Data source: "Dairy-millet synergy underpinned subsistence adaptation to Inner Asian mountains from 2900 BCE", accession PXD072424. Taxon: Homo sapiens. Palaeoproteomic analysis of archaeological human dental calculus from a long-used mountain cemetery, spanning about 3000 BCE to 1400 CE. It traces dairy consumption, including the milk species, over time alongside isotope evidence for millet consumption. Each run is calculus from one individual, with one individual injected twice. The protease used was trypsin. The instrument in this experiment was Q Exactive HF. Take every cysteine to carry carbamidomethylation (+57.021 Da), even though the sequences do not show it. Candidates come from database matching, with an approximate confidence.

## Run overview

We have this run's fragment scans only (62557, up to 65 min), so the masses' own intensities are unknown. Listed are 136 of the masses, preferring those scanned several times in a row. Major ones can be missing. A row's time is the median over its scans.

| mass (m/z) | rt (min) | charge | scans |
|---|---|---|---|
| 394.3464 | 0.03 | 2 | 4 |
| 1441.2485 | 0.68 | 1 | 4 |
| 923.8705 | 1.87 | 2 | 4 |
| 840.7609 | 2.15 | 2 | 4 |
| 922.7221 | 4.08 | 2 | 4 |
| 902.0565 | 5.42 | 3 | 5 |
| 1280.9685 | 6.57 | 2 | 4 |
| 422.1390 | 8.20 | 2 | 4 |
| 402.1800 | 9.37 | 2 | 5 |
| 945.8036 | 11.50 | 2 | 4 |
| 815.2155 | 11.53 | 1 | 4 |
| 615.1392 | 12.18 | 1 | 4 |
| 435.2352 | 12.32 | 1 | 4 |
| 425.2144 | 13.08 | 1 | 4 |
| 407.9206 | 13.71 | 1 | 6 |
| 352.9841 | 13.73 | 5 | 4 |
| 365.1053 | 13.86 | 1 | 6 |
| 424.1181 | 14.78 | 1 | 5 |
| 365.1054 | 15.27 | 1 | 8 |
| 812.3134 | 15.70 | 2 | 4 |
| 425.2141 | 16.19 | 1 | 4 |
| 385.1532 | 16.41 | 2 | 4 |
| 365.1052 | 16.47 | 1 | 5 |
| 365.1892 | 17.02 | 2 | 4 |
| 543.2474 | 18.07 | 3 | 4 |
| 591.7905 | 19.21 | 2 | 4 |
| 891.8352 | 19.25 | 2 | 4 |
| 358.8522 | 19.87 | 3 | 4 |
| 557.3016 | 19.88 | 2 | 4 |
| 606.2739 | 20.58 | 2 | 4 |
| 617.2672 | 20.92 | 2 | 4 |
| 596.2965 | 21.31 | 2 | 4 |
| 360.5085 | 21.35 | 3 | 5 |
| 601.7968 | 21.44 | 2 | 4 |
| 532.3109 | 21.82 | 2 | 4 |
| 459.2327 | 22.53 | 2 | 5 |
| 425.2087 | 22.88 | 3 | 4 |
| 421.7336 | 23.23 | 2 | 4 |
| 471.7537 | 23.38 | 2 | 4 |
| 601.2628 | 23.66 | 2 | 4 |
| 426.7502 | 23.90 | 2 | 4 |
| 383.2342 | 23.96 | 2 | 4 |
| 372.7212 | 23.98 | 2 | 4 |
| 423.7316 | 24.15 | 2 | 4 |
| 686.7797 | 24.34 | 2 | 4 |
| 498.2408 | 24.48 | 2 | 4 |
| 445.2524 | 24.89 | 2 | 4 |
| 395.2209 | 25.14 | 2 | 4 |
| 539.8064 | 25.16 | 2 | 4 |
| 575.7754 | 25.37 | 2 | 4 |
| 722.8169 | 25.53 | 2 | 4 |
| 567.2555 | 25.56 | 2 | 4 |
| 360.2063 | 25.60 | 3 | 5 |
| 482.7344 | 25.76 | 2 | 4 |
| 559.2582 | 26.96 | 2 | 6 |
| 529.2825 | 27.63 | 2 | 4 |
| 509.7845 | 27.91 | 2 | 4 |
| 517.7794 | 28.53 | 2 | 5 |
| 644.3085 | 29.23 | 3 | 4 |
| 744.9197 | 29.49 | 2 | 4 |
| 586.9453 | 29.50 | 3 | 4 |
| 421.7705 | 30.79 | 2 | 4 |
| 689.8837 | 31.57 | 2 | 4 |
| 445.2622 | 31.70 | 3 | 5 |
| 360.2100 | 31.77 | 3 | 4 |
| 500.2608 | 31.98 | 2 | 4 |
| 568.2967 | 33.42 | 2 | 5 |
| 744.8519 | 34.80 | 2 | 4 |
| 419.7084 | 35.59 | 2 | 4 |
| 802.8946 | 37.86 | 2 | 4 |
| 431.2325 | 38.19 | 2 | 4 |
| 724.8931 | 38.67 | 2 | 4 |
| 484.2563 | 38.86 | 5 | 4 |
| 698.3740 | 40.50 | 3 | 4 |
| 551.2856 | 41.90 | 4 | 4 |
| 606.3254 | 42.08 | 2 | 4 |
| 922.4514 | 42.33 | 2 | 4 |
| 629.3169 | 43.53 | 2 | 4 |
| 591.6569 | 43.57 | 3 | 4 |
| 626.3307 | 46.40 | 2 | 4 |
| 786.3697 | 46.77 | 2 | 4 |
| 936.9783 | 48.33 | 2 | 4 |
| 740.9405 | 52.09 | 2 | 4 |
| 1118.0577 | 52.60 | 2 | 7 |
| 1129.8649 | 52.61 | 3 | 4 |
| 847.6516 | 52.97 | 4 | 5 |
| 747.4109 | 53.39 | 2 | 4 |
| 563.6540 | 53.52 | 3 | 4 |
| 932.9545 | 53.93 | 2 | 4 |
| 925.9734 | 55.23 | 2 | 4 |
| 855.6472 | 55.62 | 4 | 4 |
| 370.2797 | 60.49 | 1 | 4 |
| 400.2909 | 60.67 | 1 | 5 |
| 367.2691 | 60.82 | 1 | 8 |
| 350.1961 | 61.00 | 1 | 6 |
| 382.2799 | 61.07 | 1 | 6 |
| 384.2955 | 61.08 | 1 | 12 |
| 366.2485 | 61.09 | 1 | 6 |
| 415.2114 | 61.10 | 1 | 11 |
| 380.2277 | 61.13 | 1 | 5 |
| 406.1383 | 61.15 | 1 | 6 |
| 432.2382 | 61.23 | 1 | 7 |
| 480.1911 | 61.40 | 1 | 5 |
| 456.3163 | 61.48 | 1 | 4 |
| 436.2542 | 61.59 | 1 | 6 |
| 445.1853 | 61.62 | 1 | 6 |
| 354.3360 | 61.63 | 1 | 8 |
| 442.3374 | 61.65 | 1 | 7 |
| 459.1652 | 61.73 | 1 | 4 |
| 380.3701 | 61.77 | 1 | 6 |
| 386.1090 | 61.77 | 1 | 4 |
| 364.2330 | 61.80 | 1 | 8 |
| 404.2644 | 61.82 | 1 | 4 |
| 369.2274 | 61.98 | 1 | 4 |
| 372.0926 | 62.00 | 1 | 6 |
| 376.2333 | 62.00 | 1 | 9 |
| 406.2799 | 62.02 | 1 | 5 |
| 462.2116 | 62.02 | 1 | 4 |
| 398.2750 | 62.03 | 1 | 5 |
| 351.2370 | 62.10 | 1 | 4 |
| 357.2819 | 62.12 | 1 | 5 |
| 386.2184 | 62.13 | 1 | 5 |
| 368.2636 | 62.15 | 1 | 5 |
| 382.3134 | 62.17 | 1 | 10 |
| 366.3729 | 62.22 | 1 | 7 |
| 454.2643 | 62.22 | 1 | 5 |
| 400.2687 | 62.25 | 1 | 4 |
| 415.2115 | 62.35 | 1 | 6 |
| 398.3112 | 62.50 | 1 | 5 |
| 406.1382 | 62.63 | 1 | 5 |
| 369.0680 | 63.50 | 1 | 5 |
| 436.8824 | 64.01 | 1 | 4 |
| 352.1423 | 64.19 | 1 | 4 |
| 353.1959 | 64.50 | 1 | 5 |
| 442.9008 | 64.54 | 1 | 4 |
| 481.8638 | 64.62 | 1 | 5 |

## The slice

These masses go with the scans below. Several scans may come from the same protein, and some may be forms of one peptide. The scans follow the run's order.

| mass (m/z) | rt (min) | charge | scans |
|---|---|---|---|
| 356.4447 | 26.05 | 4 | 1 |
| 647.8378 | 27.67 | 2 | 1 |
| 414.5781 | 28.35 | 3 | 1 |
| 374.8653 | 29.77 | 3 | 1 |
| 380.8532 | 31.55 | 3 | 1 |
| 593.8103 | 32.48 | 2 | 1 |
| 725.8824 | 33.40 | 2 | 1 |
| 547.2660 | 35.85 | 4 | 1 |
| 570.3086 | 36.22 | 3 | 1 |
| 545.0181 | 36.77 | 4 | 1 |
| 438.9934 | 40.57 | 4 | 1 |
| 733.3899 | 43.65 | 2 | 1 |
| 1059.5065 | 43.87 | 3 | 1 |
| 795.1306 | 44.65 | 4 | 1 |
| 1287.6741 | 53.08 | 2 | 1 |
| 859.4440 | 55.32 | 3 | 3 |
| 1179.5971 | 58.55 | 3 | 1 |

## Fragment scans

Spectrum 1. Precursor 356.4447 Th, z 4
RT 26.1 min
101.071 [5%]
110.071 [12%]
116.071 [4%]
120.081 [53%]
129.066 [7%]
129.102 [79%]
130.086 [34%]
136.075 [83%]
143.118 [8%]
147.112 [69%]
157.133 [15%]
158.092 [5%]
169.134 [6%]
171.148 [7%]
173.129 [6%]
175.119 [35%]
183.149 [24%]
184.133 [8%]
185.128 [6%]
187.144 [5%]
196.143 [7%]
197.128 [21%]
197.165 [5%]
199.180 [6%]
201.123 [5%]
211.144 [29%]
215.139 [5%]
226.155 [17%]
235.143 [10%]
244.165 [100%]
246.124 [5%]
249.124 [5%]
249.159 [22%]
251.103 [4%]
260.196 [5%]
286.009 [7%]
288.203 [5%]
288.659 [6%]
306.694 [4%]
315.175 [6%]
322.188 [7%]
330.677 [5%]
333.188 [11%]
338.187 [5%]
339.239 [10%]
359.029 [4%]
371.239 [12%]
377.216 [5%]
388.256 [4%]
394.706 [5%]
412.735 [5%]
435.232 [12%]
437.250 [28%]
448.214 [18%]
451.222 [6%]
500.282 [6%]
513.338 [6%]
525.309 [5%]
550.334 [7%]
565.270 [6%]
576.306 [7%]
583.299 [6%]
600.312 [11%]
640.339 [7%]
Marked peaks: 175.119 [y1 +R]; 333.188 [y3 +GT]; 448.214 [y4 +N[Deamidated]]; 576.306 [y5 +K]; 288.659 [y5++]; 158.092 [y1-NH3]; 315.175 [y3-H2O]; 169.134 [b3-H2O++]; 136.075 [immonium Y]
Putative IDs:
  KLIN[Deamidated]DYVKN[Deamidated]GTR - medium, 65%
  none of these - very low, 35%

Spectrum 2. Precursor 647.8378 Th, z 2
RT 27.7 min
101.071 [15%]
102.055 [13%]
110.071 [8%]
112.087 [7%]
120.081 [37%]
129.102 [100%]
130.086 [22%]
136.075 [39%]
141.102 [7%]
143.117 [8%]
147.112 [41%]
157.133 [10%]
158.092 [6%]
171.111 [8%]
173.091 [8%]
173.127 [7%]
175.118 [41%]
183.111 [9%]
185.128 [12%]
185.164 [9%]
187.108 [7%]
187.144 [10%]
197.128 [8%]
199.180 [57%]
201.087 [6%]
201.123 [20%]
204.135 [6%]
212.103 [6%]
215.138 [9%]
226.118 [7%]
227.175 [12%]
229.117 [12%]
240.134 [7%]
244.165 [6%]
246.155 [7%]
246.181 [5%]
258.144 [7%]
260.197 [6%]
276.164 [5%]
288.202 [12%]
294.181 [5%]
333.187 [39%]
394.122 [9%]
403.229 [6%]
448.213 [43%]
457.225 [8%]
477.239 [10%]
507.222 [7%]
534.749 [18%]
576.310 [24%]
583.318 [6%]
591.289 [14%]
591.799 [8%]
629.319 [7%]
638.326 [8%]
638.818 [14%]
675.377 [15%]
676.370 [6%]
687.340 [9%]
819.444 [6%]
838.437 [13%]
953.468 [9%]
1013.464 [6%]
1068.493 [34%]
Marked peaks: 175.118 [y1 +R]; 276.164 [y2 +T]; 333.187 [y3 +G]; 448.213 [y4 +N[Deamidated]]; 576.310 [y5 +K]; 675.377 [y6 +V]; 838.437 [y7 +Y]; 953.468 [y8 +D]; 477.239 [y8++]; 1068.493 [y9 +N[Deamidated]]; 534.749 [y9++]; 591.289 [y10++ +I]; 227.175 [b2 +LI]; 457.225 [b4 +N[Deamidated]D]; 158.092 [y1-NH3]; 199.180 [a2]; 201.123 [int IN[Deamidated]-CO]; 229.117 [int IN[Deamidated]]; 394.122 [int N[Deamidated]DY]; 112.087 [immonium R-NH3]; 136.075 [immonium Y]
Putative IDs:
  LIN[Deamidated]DYVKN[Deamidated]GTR - high, 99%

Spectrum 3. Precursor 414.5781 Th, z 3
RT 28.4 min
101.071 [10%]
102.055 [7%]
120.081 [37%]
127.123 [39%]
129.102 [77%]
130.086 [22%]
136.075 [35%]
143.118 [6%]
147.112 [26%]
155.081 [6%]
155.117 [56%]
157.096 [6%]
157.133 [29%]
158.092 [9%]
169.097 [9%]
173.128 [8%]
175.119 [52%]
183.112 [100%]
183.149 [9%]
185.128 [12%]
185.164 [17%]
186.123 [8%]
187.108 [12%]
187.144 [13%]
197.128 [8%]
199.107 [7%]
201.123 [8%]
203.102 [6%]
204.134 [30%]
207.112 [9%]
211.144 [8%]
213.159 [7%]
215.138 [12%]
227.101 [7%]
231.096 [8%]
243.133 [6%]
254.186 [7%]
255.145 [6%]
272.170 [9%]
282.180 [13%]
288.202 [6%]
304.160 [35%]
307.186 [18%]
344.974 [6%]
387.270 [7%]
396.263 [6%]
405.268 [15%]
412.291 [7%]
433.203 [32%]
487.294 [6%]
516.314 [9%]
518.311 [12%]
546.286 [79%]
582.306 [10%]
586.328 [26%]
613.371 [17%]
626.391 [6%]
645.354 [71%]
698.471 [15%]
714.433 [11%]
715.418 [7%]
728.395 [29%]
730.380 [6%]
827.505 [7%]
Marked peaks: 175.119 [y1 +R]; 272.170 [y2 +P]; 586.328 [y5 +SLN]; 827.505 [y7 +LK]; 185.128 [b2 +LA]; 158.092 [y1-NH3]; 255.145 [y2-NH3]; 157.133 [a2]; 102.055 [immonium E]
Putative IDs:
  LATELKSLNPR - fairly high, 90%

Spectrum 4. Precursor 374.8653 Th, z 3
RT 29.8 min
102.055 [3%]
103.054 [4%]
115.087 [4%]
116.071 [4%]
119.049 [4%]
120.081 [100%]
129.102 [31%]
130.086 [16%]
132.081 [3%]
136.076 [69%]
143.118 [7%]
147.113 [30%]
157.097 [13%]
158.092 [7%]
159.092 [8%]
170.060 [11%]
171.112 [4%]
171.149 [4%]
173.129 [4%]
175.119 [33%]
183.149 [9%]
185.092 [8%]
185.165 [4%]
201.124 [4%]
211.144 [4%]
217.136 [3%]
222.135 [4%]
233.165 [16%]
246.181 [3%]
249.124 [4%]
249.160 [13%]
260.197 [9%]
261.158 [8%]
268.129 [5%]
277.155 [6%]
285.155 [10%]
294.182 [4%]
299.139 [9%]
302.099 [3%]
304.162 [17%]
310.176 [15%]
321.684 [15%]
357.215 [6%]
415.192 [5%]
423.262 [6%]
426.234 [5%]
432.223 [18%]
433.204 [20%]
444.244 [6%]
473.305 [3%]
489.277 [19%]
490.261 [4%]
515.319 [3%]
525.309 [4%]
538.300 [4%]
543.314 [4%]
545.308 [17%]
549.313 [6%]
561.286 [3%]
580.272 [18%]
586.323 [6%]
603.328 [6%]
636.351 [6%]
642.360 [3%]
Marked peaks: 175.119 [y1 +R]; 304.162 [y2 +E]; 433.204 [y3 +E]; 580.272 [y4 +F]; 357.215 [b3 +KLD]; 444.244 [b4 +S]; 543.314 [b5 +V]; 158.092 [y1-NH3]; 415.192 [y3-H2O]; 426.234 [b4-H2O]; 525.309 [b5-H2O]; 515.319 [a5]; 102.055 [immonium E]; 120.081 [immonium F]
Putative IDs:
  KLDSVFEER - high, 99%

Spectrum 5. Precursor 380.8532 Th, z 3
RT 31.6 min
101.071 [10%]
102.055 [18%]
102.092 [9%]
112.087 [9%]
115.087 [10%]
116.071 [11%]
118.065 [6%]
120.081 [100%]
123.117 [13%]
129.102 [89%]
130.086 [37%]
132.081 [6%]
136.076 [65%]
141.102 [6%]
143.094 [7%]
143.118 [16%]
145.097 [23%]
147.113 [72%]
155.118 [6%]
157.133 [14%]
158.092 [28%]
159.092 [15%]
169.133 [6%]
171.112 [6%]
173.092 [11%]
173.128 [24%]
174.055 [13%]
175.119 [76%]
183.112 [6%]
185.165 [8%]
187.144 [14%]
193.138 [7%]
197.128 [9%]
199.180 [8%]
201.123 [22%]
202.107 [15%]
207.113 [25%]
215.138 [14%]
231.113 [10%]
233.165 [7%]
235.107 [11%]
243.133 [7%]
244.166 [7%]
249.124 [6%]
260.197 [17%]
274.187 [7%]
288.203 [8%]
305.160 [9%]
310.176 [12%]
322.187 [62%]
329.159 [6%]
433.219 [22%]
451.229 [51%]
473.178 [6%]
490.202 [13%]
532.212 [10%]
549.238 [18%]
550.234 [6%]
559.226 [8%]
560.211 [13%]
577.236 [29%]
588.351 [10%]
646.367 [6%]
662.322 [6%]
Marked peaks: 175.119 [y1 +R]; 322.187 [y2 +F]; 451.229 [y3 +E]; 490.202 [b3 +W[Dioxidation]RD]; 577.236 [b4 +S]; 158.092 [y1-NH3]; 305.160 [y2-NH3]; 433.219 [y3-H2O]; 473.178 [b3-NH3]; 559.226 [b4-H2O]; 560.211 [b4-NH3]; 549.238 [a4]; 102.055 [immonium E]; 112.087 [immonium R-NH3]; 120.081 [immonium F]; 159.092 [immonium W]
Putative IDs:
  W[Dioxidation]RDSLEFR - fairly high, 85%
  none of these - very low, 15%

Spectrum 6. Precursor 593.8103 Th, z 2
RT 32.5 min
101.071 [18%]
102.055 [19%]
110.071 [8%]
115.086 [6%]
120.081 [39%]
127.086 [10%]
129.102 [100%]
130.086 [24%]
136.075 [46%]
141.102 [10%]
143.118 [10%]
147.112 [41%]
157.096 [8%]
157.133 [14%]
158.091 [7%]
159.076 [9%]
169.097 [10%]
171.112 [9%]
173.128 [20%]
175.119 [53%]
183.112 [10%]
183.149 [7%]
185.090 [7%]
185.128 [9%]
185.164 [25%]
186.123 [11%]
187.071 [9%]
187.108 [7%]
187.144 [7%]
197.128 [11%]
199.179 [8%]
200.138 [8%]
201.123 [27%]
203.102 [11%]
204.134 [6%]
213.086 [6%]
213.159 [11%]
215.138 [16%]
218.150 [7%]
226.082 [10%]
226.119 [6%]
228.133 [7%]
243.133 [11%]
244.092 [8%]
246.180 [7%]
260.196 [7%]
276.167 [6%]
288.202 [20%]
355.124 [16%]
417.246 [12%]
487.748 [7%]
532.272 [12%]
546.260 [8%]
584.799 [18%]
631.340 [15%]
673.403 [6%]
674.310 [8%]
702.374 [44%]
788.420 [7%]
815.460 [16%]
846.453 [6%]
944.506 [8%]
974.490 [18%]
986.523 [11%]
Marked peaks: 175.119 [y1 +R]; 288.202 [y2 +I]; 417.246 [y3 +E]; 532.272 [y4 +D]; 631.340 [y5 +V]; 702.374 [y6 +A]; 815.460 [y7 +I]; 244.092 [b2 +QN[Deamidated]]; 158.091 [y1-NH3]; 226.082 [b2-H2O]; 355.124 [b3-NH3]; 101.071 [a1]; 584.799 [precursor-H2O++]; 102.055 [immonium E]
Putative IDs:
  QN[Deamidated]QIAVDEIR - low, 60%
  QNQ[Deamidated]IAVDEIR - very low, 25%
  Q[Deamidated]NQIAVDEIR - very low, 15%
The fragments leave the site open.

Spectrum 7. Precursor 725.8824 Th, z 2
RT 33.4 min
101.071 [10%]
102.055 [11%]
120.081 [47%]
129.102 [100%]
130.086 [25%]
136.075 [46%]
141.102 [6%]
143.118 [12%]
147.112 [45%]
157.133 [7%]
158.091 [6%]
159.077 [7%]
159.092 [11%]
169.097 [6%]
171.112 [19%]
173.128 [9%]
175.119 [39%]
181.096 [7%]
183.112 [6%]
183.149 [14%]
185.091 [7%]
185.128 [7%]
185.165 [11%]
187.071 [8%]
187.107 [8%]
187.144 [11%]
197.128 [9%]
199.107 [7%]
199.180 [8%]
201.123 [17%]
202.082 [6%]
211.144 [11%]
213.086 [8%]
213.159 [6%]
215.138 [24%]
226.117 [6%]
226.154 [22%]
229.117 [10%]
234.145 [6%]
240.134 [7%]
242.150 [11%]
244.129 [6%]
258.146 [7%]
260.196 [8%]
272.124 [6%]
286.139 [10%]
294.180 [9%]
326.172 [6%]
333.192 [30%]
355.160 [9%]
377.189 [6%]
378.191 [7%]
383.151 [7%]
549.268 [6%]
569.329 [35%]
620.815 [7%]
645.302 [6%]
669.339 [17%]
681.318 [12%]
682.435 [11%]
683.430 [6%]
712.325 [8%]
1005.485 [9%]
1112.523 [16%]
Marked peaks: 147.112 [y1 +K]; 333.192 [y2 +W]; 549.268 [y4 +TD]; 712.325 [y5 +Y]; 1112.523 [y9]; 620.815 [y10++ +K]; 669.339 [y11++ +P]; 211.144 [b2 +IP]; 129.102 [y1-H2O]; 130.086 [y1-NH3]; 183.149 [a2]; 136.075 [immonium Y]; 159.092 [immonium W]
Putative IDs:
  IPKSDVVYTDWK - high, 99%

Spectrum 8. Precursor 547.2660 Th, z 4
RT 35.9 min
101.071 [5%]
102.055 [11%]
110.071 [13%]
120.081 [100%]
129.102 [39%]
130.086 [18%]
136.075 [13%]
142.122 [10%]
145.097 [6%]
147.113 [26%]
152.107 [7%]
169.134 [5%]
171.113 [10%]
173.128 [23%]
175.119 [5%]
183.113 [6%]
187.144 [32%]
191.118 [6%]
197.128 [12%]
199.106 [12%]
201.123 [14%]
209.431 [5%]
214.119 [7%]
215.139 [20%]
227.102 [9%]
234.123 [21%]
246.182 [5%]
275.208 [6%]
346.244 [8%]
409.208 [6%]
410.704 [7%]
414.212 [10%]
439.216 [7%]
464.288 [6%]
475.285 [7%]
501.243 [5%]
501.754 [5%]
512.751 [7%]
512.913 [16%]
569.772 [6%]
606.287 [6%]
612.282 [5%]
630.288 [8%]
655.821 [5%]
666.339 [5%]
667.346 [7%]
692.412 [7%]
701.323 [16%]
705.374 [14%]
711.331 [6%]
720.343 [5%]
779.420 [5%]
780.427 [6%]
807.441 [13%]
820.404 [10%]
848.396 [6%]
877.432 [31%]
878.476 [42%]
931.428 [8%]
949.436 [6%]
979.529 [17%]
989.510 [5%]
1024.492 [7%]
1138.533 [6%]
Marked peaks: 147.113 [y1 +K]; 275.208 [y2 +K]; 346.244 [y3 +A]; 475.285 [y4 +E]; 705.374 [y6 +TE]; 820.404 [y7 +D]; 410.704 [y7++]; 877.432 [y8 +G]; 439.216 [y8++]; 1024.492 [y9 +F]; 512.751 [y9++]; 1138.533 [y10 +N]; 569.772 [y10++]; 414.212 [b3 +LYH]; 501.243 [b4 +S]; 630.288 [b5 +E]; 701.323 [b6 +A]; 848.396 [b7 +F]; 949.436 [b8 +T]; 129.102 [y1-H2O]; 130.086 [y1-NH3]; 612.282 [b5-H2O]; 931.428 [b8-H2O]; 173.128 [int TV-CO]; 183.113 [int TV-H2O]; 201.123 [int TV]; 214.119 [int VN]; 102.055 [immonium E]; 110.071 [immonium H]; 120.081 [immonium F]; 136.075 [immonium Y]
Putative IDs:
  LYHSEAFTVNFGDTEEAKK - high, 99%

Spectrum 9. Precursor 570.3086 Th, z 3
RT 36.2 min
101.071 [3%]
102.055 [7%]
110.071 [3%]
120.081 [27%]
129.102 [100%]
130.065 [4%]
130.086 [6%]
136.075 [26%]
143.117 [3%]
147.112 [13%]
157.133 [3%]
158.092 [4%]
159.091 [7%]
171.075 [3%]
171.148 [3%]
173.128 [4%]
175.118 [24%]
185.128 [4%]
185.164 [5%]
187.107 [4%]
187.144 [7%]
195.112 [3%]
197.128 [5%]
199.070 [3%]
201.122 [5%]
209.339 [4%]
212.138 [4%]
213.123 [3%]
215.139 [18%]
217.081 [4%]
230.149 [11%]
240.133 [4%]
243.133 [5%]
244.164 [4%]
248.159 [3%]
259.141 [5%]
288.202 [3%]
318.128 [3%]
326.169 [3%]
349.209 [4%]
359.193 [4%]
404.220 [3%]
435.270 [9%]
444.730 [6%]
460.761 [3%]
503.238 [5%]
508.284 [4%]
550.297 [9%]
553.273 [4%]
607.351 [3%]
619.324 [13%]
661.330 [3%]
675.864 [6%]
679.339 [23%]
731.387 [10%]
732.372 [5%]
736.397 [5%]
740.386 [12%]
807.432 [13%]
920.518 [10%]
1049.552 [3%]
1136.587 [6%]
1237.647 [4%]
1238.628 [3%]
Marked peaks: 175.118 [y1 +R]; 288.202 [y2 +I]; 435.270 [y3 +F]; 550.297 [y4 +N[Deamidated]]; 679.339 [y5 +E]; 807.432 [y6 +K]; 404.220 [y6++]; 920.518 [y7 +L]; 460.761 [y7++]; 1049.552 [y8 +E]; 1136.587 [y9 +S]; 1237.647 [y10 +T]; 619.324 [y10++]; 675.864 [y11++ +L]; 740.386 [y12++ +E]; 230.149 [b2 +TK]; 359.193 [b3 +E]; 158.092 [y1-NH3]; 661.330 [y5-H2O]; 731.387 [y12-H2O++]; 212.138 [b2-H2O]; 213.123 [b2-NH3]; 187.144 [int LT-CO]; 197.128 [int LT-H2O]; 199.070 [int SE-H2O]; 215.139 [int LT]; 217.081 [int SE]; 243.133 [int EL]; 318.128 [int TSE]; 102.055 [immonium E]; 120.081 [immonium F]
Putative IDs:
  TKELTSELKEN[Deamidated]FIR - high, 99%

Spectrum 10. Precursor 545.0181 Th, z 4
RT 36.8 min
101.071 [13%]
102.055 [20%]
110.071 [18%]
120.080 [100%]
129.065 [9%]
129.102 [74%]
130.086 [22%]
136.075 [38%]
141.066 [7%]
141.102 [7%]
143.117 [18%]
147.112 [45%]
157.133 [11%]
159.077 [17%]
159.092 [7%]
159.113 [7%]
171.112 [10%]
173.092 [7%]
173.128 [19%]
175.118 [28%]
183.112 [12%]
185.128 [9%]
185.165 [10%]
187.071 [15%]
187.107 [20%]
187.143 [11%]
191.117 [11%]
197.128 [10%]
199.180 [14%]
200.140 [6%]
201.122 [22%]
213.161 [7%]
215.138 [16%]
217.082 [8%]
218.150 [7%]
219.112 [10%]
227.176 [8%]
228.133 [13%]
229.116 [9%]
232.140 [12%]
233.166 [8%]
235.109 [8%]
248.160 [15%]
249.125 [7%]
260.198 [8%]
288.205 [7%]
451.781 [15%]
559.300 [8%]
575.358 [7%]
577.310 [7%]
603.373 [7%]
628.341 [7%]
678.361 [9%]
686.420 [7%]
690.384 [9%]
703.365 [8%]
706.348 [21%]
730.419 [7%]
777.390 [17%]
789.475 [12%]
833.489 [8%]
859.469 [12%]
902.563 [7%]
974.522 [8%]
Marked peaks: 147.112 [y1 +K]; 575.358 [y6]; 690.384 [y7 +D]; 577.310 [b5]; 706.348 [b6 +E]; 777.390 [b7 +A]; 129.102 [y1-H2O]; 130.086 [y1-NH3]; 559.300 [b5-H2O]; 678.361 [a6]; 102.055 [immonium E]; 120.080 [immonium F]; 136.075 [immonium Y]
Putative IDs:
  RLYGSEAFATDFQ[Deamidated]DSAAAKK - low, 60%
  RLYGSEAFATDFQDSAAAKK picked at isotope +1 - very low, 25%
  none of these - very low, 15%
The 1 Da shift has two readings: isotope or deamidation.

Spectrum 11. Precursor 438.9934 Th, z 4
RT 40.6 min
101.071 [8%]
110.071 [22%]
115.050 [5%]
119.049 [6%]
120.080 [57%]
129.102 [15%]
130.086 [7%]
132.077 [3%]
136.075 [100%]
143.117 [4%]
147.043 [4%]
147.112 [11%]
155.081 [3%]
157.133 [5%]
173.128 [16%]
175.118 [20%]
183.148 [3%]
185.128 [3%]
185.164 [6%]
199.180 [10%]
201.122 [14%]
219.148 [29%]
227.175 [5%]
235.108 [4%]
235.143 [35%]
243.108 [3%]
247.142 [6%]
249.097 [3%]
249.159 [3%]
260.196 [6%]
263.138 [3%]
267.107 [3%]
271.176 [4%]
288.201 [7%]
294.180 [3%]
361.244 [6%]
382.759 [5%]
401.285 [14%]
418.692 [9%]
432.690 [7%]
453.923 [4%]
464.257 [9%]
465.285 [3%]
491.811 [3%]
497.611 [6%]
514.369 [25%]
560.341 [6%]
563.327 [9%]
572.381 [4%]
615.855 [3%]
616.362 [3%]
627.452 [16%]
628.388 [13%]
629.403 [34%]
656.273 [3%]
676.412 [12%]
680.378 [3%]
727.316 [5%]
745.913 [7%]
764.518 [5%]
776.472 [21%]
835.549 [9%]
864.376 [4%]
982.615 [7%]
Marked peaks: 175.118 [y1 +R]; 288.201 [y2 +L]; 401.285 [y3 +I]; 514.369 [y4 +L]; 627.452 [y5 +L]; 764.518 [y6 +H]; 382.759 [y6++]; 835.549 [y7 +A]; 982.615 [y8 +F]; 491.811 [y8++]; 560.341 [y9++ +H]; 745.913 [y13++]; 497.611 [y13+++]; 263.138 [b2 +YV]; 271.176 [y2-NH3]; 615.855 [y10-H2O++]; 680.378 [y11-NH3++]; 235.143 [a2]; 115.050 [int GG]; 199.180 [int LL-CO]; 227.175 [int LL]; 243.108 [int GGQ]; 249.097 [int EH-H2O]; 267.107 [int EH]; 101.071 [immonium Q]; 110.071 [immonium H]; 120.080 [immonium F]; 136.075 [immonium Y]; 616.362 [y10-H2O++ 13C]
Putative IDs:
  YVGGQEHFAHLLILR - high, 99%

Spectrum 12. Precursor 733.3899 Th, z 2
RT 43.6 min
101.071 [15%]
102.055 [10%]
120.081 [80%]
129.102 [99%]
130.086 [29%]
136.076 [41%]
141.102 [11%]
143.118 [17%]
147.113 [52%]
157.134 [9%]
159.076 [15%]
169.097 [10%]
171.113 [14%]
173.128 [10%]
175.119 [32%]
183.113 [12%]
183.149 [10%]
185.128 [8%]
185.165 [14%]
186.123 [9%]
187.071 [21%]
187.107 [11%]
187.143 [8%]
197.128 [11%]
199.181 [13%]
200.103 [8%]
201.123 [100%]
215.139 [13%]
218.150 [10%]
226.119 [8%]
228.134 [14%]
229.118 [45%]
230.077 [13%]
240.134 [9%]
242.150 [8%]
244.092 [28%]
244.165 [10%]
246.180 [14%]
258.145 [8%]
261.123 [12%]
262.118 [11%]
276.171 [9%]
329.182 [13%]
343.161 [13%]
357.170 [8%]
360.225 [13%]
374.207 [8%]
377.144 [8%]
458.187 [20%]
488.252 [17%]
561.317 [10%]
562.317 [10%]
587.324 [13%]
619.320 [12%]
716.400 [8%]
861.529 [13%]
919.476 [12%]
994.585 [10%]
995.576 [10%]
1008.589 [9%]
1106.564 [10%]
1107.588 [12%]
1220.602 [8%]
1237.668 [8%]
Marked peaks: 147.113 [y1 +K]; 246.180 [y2 +V]; 360.225 [y3 +N]; 1008.589 [y8]; 562.317 [y9++ +D]; 244.092 [b2 +Q[Deamidated]N]; 343.161 [b3 +V]; 458.187 [b4 +D]; 1106.564 [b9]; 1220.602 [b10 +N]; 129.102 [y1-H2O]; 130.086 [y1-NH3]; 102.055 [a1]
Putative IDs:
  Q[Deamidated]NVDHQ[Deamidated]RLLNVK - low, 55%
  QN[Deamidated]VDHQ[Deamidated]RLLNVK - low, 40%
The fragments leave the site open.

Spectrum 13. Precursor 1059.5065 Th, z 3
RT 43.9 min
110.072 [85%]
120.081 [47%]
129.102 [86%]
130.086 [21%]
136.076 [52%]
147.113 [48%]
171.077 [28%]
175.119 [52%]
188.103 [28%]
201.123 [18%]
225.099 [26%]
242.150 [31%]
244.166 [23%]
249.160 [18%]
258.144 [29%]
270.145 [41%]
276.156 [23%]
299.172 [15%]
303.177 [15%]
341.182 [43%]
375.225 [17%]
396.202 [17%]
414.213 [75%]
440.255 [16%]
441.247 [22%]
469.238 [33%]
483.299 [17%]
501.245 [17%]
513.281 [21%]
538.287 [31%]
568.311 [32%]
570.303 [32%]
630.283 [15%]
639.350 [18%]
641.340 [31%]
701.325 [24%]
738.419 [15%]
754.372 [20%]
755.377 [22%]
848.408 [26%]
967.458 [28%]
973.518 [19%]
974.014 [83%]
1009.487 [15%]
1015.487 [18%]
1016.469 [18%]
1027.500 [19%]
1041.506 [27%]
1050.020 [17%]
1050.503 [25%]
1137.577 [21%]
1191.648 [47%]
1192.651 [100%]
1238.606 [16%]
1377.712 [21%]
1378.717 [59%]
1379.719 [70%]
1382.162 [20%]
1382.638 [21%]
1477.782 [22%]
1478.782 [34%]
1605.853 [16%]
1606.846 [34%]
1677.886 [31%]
Marked peaks: 147.113 [y1 +K]; 276.156 [y2 +E]; 375.225 [y3 +V]; 538.287 [y4 +Y]; 1009.487 [y8]; 1137.577 [y9 +K]; 1238.606 [y21++]; 1382.162 [y24++ +SEA]; 967.458 [y25+++ +H]; 414.213 [b3 +LYH]; 501.245 [b4 +S]; 630.283 [b5 +E]; 701.325 [b6 +A]; 848.408 [b7 +F]; 129.102 [y1-H2O]; 130.086 [y1-NH3]; 258.144 [y2-H2O]; 396.202 [b3-H2O]; 249.160 [a2]; 110.072 [immonium H]; 120.081 [immonium F]; 136.076 [immonium Y]
Putative IDs:
  LYHSEAFTVNFGDTEEAKKQ[Deamidated]INDYVEK - low, 45%
  LYHSEAFTVNFGDTEEAKKQIN[Deamidated]DYVEK - low, 40%
The fragments leave the site open.

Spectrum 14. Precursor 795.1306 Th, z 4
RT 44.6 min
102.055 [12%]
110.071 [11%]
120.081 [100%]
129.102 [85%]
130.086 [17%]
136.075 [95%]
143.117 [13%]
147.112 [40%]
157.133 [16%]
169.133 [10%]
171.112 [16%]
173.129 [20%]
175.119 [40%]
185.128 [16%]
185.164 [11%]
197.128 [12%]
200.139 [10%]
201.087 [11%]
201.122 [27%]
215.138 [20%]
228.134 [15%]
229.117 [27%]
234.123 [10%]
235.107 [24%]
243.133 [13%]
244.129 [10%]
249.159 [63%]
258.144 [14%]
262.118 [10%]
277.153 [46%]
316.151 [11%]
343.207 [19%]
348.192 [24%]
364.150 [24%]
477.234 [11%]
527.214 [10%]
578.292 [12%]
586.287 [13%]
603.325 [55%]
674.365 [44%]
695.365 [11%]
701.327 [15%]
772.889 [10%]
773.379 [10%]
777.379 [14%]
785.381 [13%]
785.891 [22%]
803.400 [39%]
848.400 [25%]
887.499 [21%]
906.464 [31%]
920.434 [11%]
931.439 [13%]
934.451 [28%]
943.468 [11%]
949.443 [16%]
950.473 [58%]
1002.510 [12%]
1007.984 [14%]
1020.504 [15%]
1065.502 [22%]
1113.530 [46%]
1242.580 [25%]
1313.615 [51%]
Marked peaks: 147.112 [y1 +K]; 934.451 [y16++]; 1007.984 [y17++ +F]; 1065.502 [y18++ +N[Deamidated]]; 777.379 [y20+++ +TV]; 277.153 [b2 +LY]; 701.327 [b6]; 848.400 [b7 +F]; 949.443 [b8 +T]; 129.102 [y1-H2O]; 130.086 [y1-NH3]; 258.144 [y2-H2O]; 931.439 [b8-H2O]; 249.159 [a2]; 316.151 [int TVN[Deamidated]]; 348.192 [int FTV]; 102.055 [immonium E]; 110.071 [immonium H]; 120.081 [immonium F]; 136.075 [immonium Y]
Putative IDs:
  LYHSEAFTVN[Deamidated]FGDTEEAKKQ[Deamidated]INDYVEK - low, 40%
  LYHSEAFTVN[Deamidated]FGDTEEAKKQIN[Deamidated]DYVEK - low, 40%
  LYHSEAFTVNFGDTEEAKKQ[Deamidated]INDYVEK picked at isotope +1 - very low, 10%

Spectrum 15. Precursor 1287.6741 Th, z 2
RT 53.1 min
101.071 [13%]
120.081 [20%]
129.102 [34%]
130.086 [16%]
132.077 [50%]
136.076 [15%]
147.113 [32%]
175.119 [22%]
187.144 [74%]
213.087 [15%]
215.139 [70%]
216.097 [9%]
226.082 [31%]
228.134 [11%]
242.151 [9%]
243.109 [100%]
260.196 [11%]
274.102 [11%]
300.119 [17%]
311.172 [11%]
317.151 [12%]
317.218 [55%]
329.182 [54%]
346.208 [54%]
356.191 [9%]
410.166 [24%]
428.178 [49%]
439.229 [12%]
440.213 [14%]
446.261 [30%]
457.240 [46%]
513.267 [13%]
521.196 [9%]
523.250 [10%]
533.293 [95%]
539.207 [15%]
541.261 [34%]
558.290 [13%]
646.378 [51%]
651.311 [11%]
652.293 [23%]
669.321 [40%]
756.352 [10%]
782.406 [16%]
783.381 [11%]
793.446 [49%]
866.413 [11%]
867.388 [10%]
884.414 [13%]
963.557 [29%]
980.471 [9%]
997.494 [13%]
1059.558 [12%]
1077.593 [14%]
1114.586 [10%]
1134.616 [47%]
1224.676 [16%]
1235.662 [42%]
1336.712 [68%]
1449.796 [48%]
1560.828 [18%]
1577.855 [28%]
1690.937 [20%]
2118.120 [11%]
Marked peaks: 147.113 [y1 +K]; 260.196 [y2 +L]; 317.218 [y3 +G]; 446.261 [y4 +E]; 533.293 [y5 +S]; 646.378 [y6 +L]; 793.446 [y7 +F]; 963.557 [y9 +GL]; 1077.593 [y10 +N]; 1134.616 [y11 +G]; 1235.662 [y12 +T]; 1336.712 [y13 +T]; 1449.796 [y14 +L]; 1577.855 [y15 +Q]; 1690.937 [y16 +L]; 2118.120 [y20]; 1059.558 [y20++]; 215.139 [b2 +TL]; 329.182 [b3 +N]; 457.240 [b4 +Q]; 669.321 [b6 +PD]; 756.352 [b7 +S]; 884.414 [b8 +Q]; 997.494 [b9 +L]; 129.102 [y1-H2O]; 130.086 [y1-NH3]; 1560.828 [y15-NH3]; 1114.586 [y21-H2O++]; 311.172 [b3-H2O]; 439.229 [b4-H2O]; 440.213 [b4-NH3]; 651.311 [b6-H2O]; 652.293 [b6-NH3]; 867.388 [b8-NH3]; 980.471 [b9-NH3]; 187.144 [a2]; 213.087 [int PD]; 216.097 [int SQ]; 228.134 [int LN]; 242.151 [int QL]; 243.109 [int NQ]; 274.102 [int SEG]; 300.119 [int PDS]; 356.191 [int LNQ]; 428.178 [int QPDS]; 541.261 [int PDSQL]; 101.071 [immonium Q]; 120.081 [immonium F]
Putative IDs:
  TLNQPDSQLQLTTGNGLFLSEGLK - high, 99%

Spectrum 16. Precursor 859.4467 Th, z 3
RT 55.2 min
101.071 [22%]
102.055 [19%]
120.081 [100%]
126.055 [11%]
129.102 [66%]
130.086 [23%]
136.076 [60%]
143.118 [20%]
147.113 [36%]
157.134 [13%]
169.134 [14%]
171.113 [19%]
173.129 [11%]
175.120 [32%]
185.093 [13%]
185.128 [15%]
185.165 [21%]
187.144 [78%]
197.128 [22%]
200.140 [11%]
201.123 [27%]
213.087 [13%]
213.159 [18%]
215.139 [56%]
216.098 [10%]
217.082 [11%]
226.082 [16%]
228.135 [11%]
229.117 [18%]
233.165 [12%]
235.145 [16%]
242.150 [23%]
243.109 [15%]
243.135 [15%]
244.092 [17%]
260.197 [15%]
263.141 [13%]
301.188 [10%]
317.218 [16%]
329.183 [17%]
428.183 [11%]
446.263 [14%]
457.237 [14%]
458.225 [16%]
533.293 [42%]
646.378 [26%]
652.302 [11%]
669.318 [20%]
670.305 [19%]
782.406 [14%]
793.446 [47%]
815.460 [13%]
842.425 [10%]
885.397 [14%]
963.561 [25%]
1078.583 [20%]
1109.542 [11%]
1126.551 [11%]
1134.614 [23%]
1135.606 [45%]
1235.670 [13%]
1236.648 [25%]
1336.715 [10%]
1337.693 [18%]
Against scan 15, the neutral mass is about 1.98 Da heavier. Shared peaks include that scan's y1, y2, y3, y4, y5, y6, y7 and y9.
Marked peaks: 147.113 [y1 +K]; 260.197 [y2 +L]; 317.218 [y3 +G]; 446.263 [y4 +E]; 533.293 [y5 +S]; 646.378 [y6 +L]; 793.446 [y7 +F]; 963.561 [y9 +GL]; 1078.583 [y10 +N[Deamidated]]; 1135.606 [y11 +G]; 1236.648 [y12 +T]; 1337.693 [y13 +T]; 215.139 [b2 +TL]; 329.183 [b3 +N]; 458.225 [b4 +Q[Deamidated]]; 670.305 [b6 +PD]; 885.397 [b8 +SQ]; 1126.551 [b10 +LQ]; 129.102 [y1-H2O]; 130.086 [y1-NH3]; 197.128 [b2-H2O]; 652.302 [b6-H2O]; 187.144 [a2]; 301.188 [a3]; 143.118 [int GL-CO]; 171.113 [int GL]; 173.129 [int LS-CO]; 185.093 [int PD-CO]; 200.140 [int LN-CO]; 201.123 [int LS]; 213.087 [int PD]; 216.098 [int SQ]; 217.082 [int SE]; 228.135 [int LN]; 242.150 [int QL]; 244.092 [int NQ[Deamidated]]; 669.318 [int PDSQLQ]; 101.071 [immonium Q]; 102.055 [immonium E]; 120.081 [immonium F]
Putative IDs:
  TLNQ[Deamidated]PDSQLQLTTGN[Deamidated]GLFLSEGLK - medium, 75%
  TLNQPDSQ[Deamidated]LQLTTGN[Deamidated]GLFLSEGLK - very low, 15%
  TLNQ[Deamidated]PDSQLQLTTGNGLFLSEGLK picked at isotope +1 - very low, 5%

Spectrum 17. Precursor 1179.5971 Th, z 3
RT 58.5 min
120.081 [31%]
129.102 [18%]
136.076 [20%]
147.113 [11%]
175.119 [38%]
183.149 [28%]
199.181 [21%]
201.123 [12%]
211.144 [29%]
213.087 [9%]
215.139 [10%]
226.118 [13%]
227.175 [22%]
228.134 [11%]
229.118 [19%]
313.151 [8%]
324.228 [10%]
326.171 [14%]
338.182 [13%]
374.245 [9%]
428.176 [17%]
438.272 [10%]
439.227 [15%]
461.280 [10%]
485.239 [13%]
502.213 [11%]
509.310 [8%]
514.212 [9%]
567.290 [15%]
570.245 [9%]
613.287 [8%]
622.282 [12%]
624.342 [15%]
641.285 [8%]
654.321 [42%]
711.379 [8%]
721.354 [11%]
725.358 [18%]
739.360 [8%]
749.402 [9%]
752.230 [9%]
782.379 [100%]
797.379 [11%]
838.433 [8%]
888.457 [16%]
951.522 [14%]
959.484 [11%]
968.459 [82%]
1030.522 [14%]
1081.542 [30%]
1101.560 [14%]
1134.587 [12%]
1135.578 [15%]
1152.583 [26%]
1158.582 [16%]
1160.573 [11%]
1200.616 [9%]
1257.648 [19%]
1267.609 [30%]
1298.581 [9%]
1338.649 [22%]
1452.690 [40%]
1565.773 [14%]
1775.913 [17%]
Marked peaks: no assignments
Putative IDs: none found

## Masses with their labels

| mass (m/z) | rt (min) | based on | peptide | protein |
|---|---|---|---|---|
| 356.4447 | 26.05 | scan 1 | KLIN[Deamidated]DYVKN[Deamidated]GTR (uncertain) | SERPINA3, if the peptide is right |
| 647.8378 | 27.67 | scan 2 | LIN[Deamidated]DYVKN[Deamidated]GTR | SERPINA3 |
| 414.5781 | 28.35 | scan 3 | LATELKSLNPR | MPO |
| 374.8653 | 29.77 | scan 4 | KLDSVFEER | MMP9 |
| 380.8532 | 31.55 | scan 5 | W[Dioxidation]RDSLEFR | SERPINA3 |
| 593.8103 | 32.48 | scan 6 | QN[Deamidated]QIAVDEIR (site uncertain) | MPO |
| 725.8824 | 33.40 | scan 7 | IPKSDVVYTDWK | ORM1 |
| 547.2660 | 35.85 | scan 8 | LYHSEAFTVNFGDTEEAKK | SERPINA1 |
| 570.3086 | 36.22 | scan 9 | TKELTSELKEN[Deamidated]FIR | LCN2 |
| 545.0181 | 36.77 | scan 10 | RLYGSEAFATDFQ[Deamidated]DSAAAKK (uncertain) | SERPINA3, if the peptide is right |
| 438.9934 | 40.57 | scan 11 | YVGGQEHFAHLLILR | ORM1 |
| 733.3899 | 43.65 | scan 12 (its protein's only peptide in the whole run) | Q[Deamidated]NVDHQ[Deamidated]RLLNVK (site uncertain) | KRT12 (or a close relative), a contaminant (rests on one peptide) |
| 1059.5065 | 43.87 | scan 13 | LYHSEAFTVNFGDTEEAKKQ[Deamidated]INDYVEK (site uncertain) | SERPINA1 |
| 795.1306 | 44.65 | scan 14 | LYHSEAFTVN[Deamidated]FGDTEEAKKQ[Deamidated]INDYVEK (modification uncertain) | SERPINA1 |
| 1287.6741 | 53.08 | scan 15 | TLNQPDSQLQLTTGNGLFLSEGLK | SERPINA1 |
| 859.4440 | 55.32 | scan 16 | TLNQ[Deamidated]PDSQLQLTTGN[Deamidated]GLFLSEGLK (modification uncertain) | SERPINA1 |
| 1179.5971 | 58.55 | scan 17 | unknown | - |

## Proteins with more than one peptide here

- Scans 2 and 5: 2 peptides of Alpha-1-antichymotrypsin (SERPINA3, P01011). These scans cover residues 179-189 and 299-306 of its 423 residues. Scans 1 and 10 may belong here too.
- Scans 3 and 6: 2 peptides of Myeloperoxidase (MPO, P05164). These scans cover residues 426-436 and 560-569 of its 745 residues.
- Scans 7 and 11: 2 peptides of Alpha-1-acid glycoprotein 1 (ORM1, P02763). These scans cover residues 109-123 and 168-179 of its 201 residues.
- Scans 8, 13, 14, 15 and 16: 3 peptides of Alpha-1-antitrypsin (SERPINA1, P01009). These scans cover residues 126-149 and 161-187 of its 418 residues.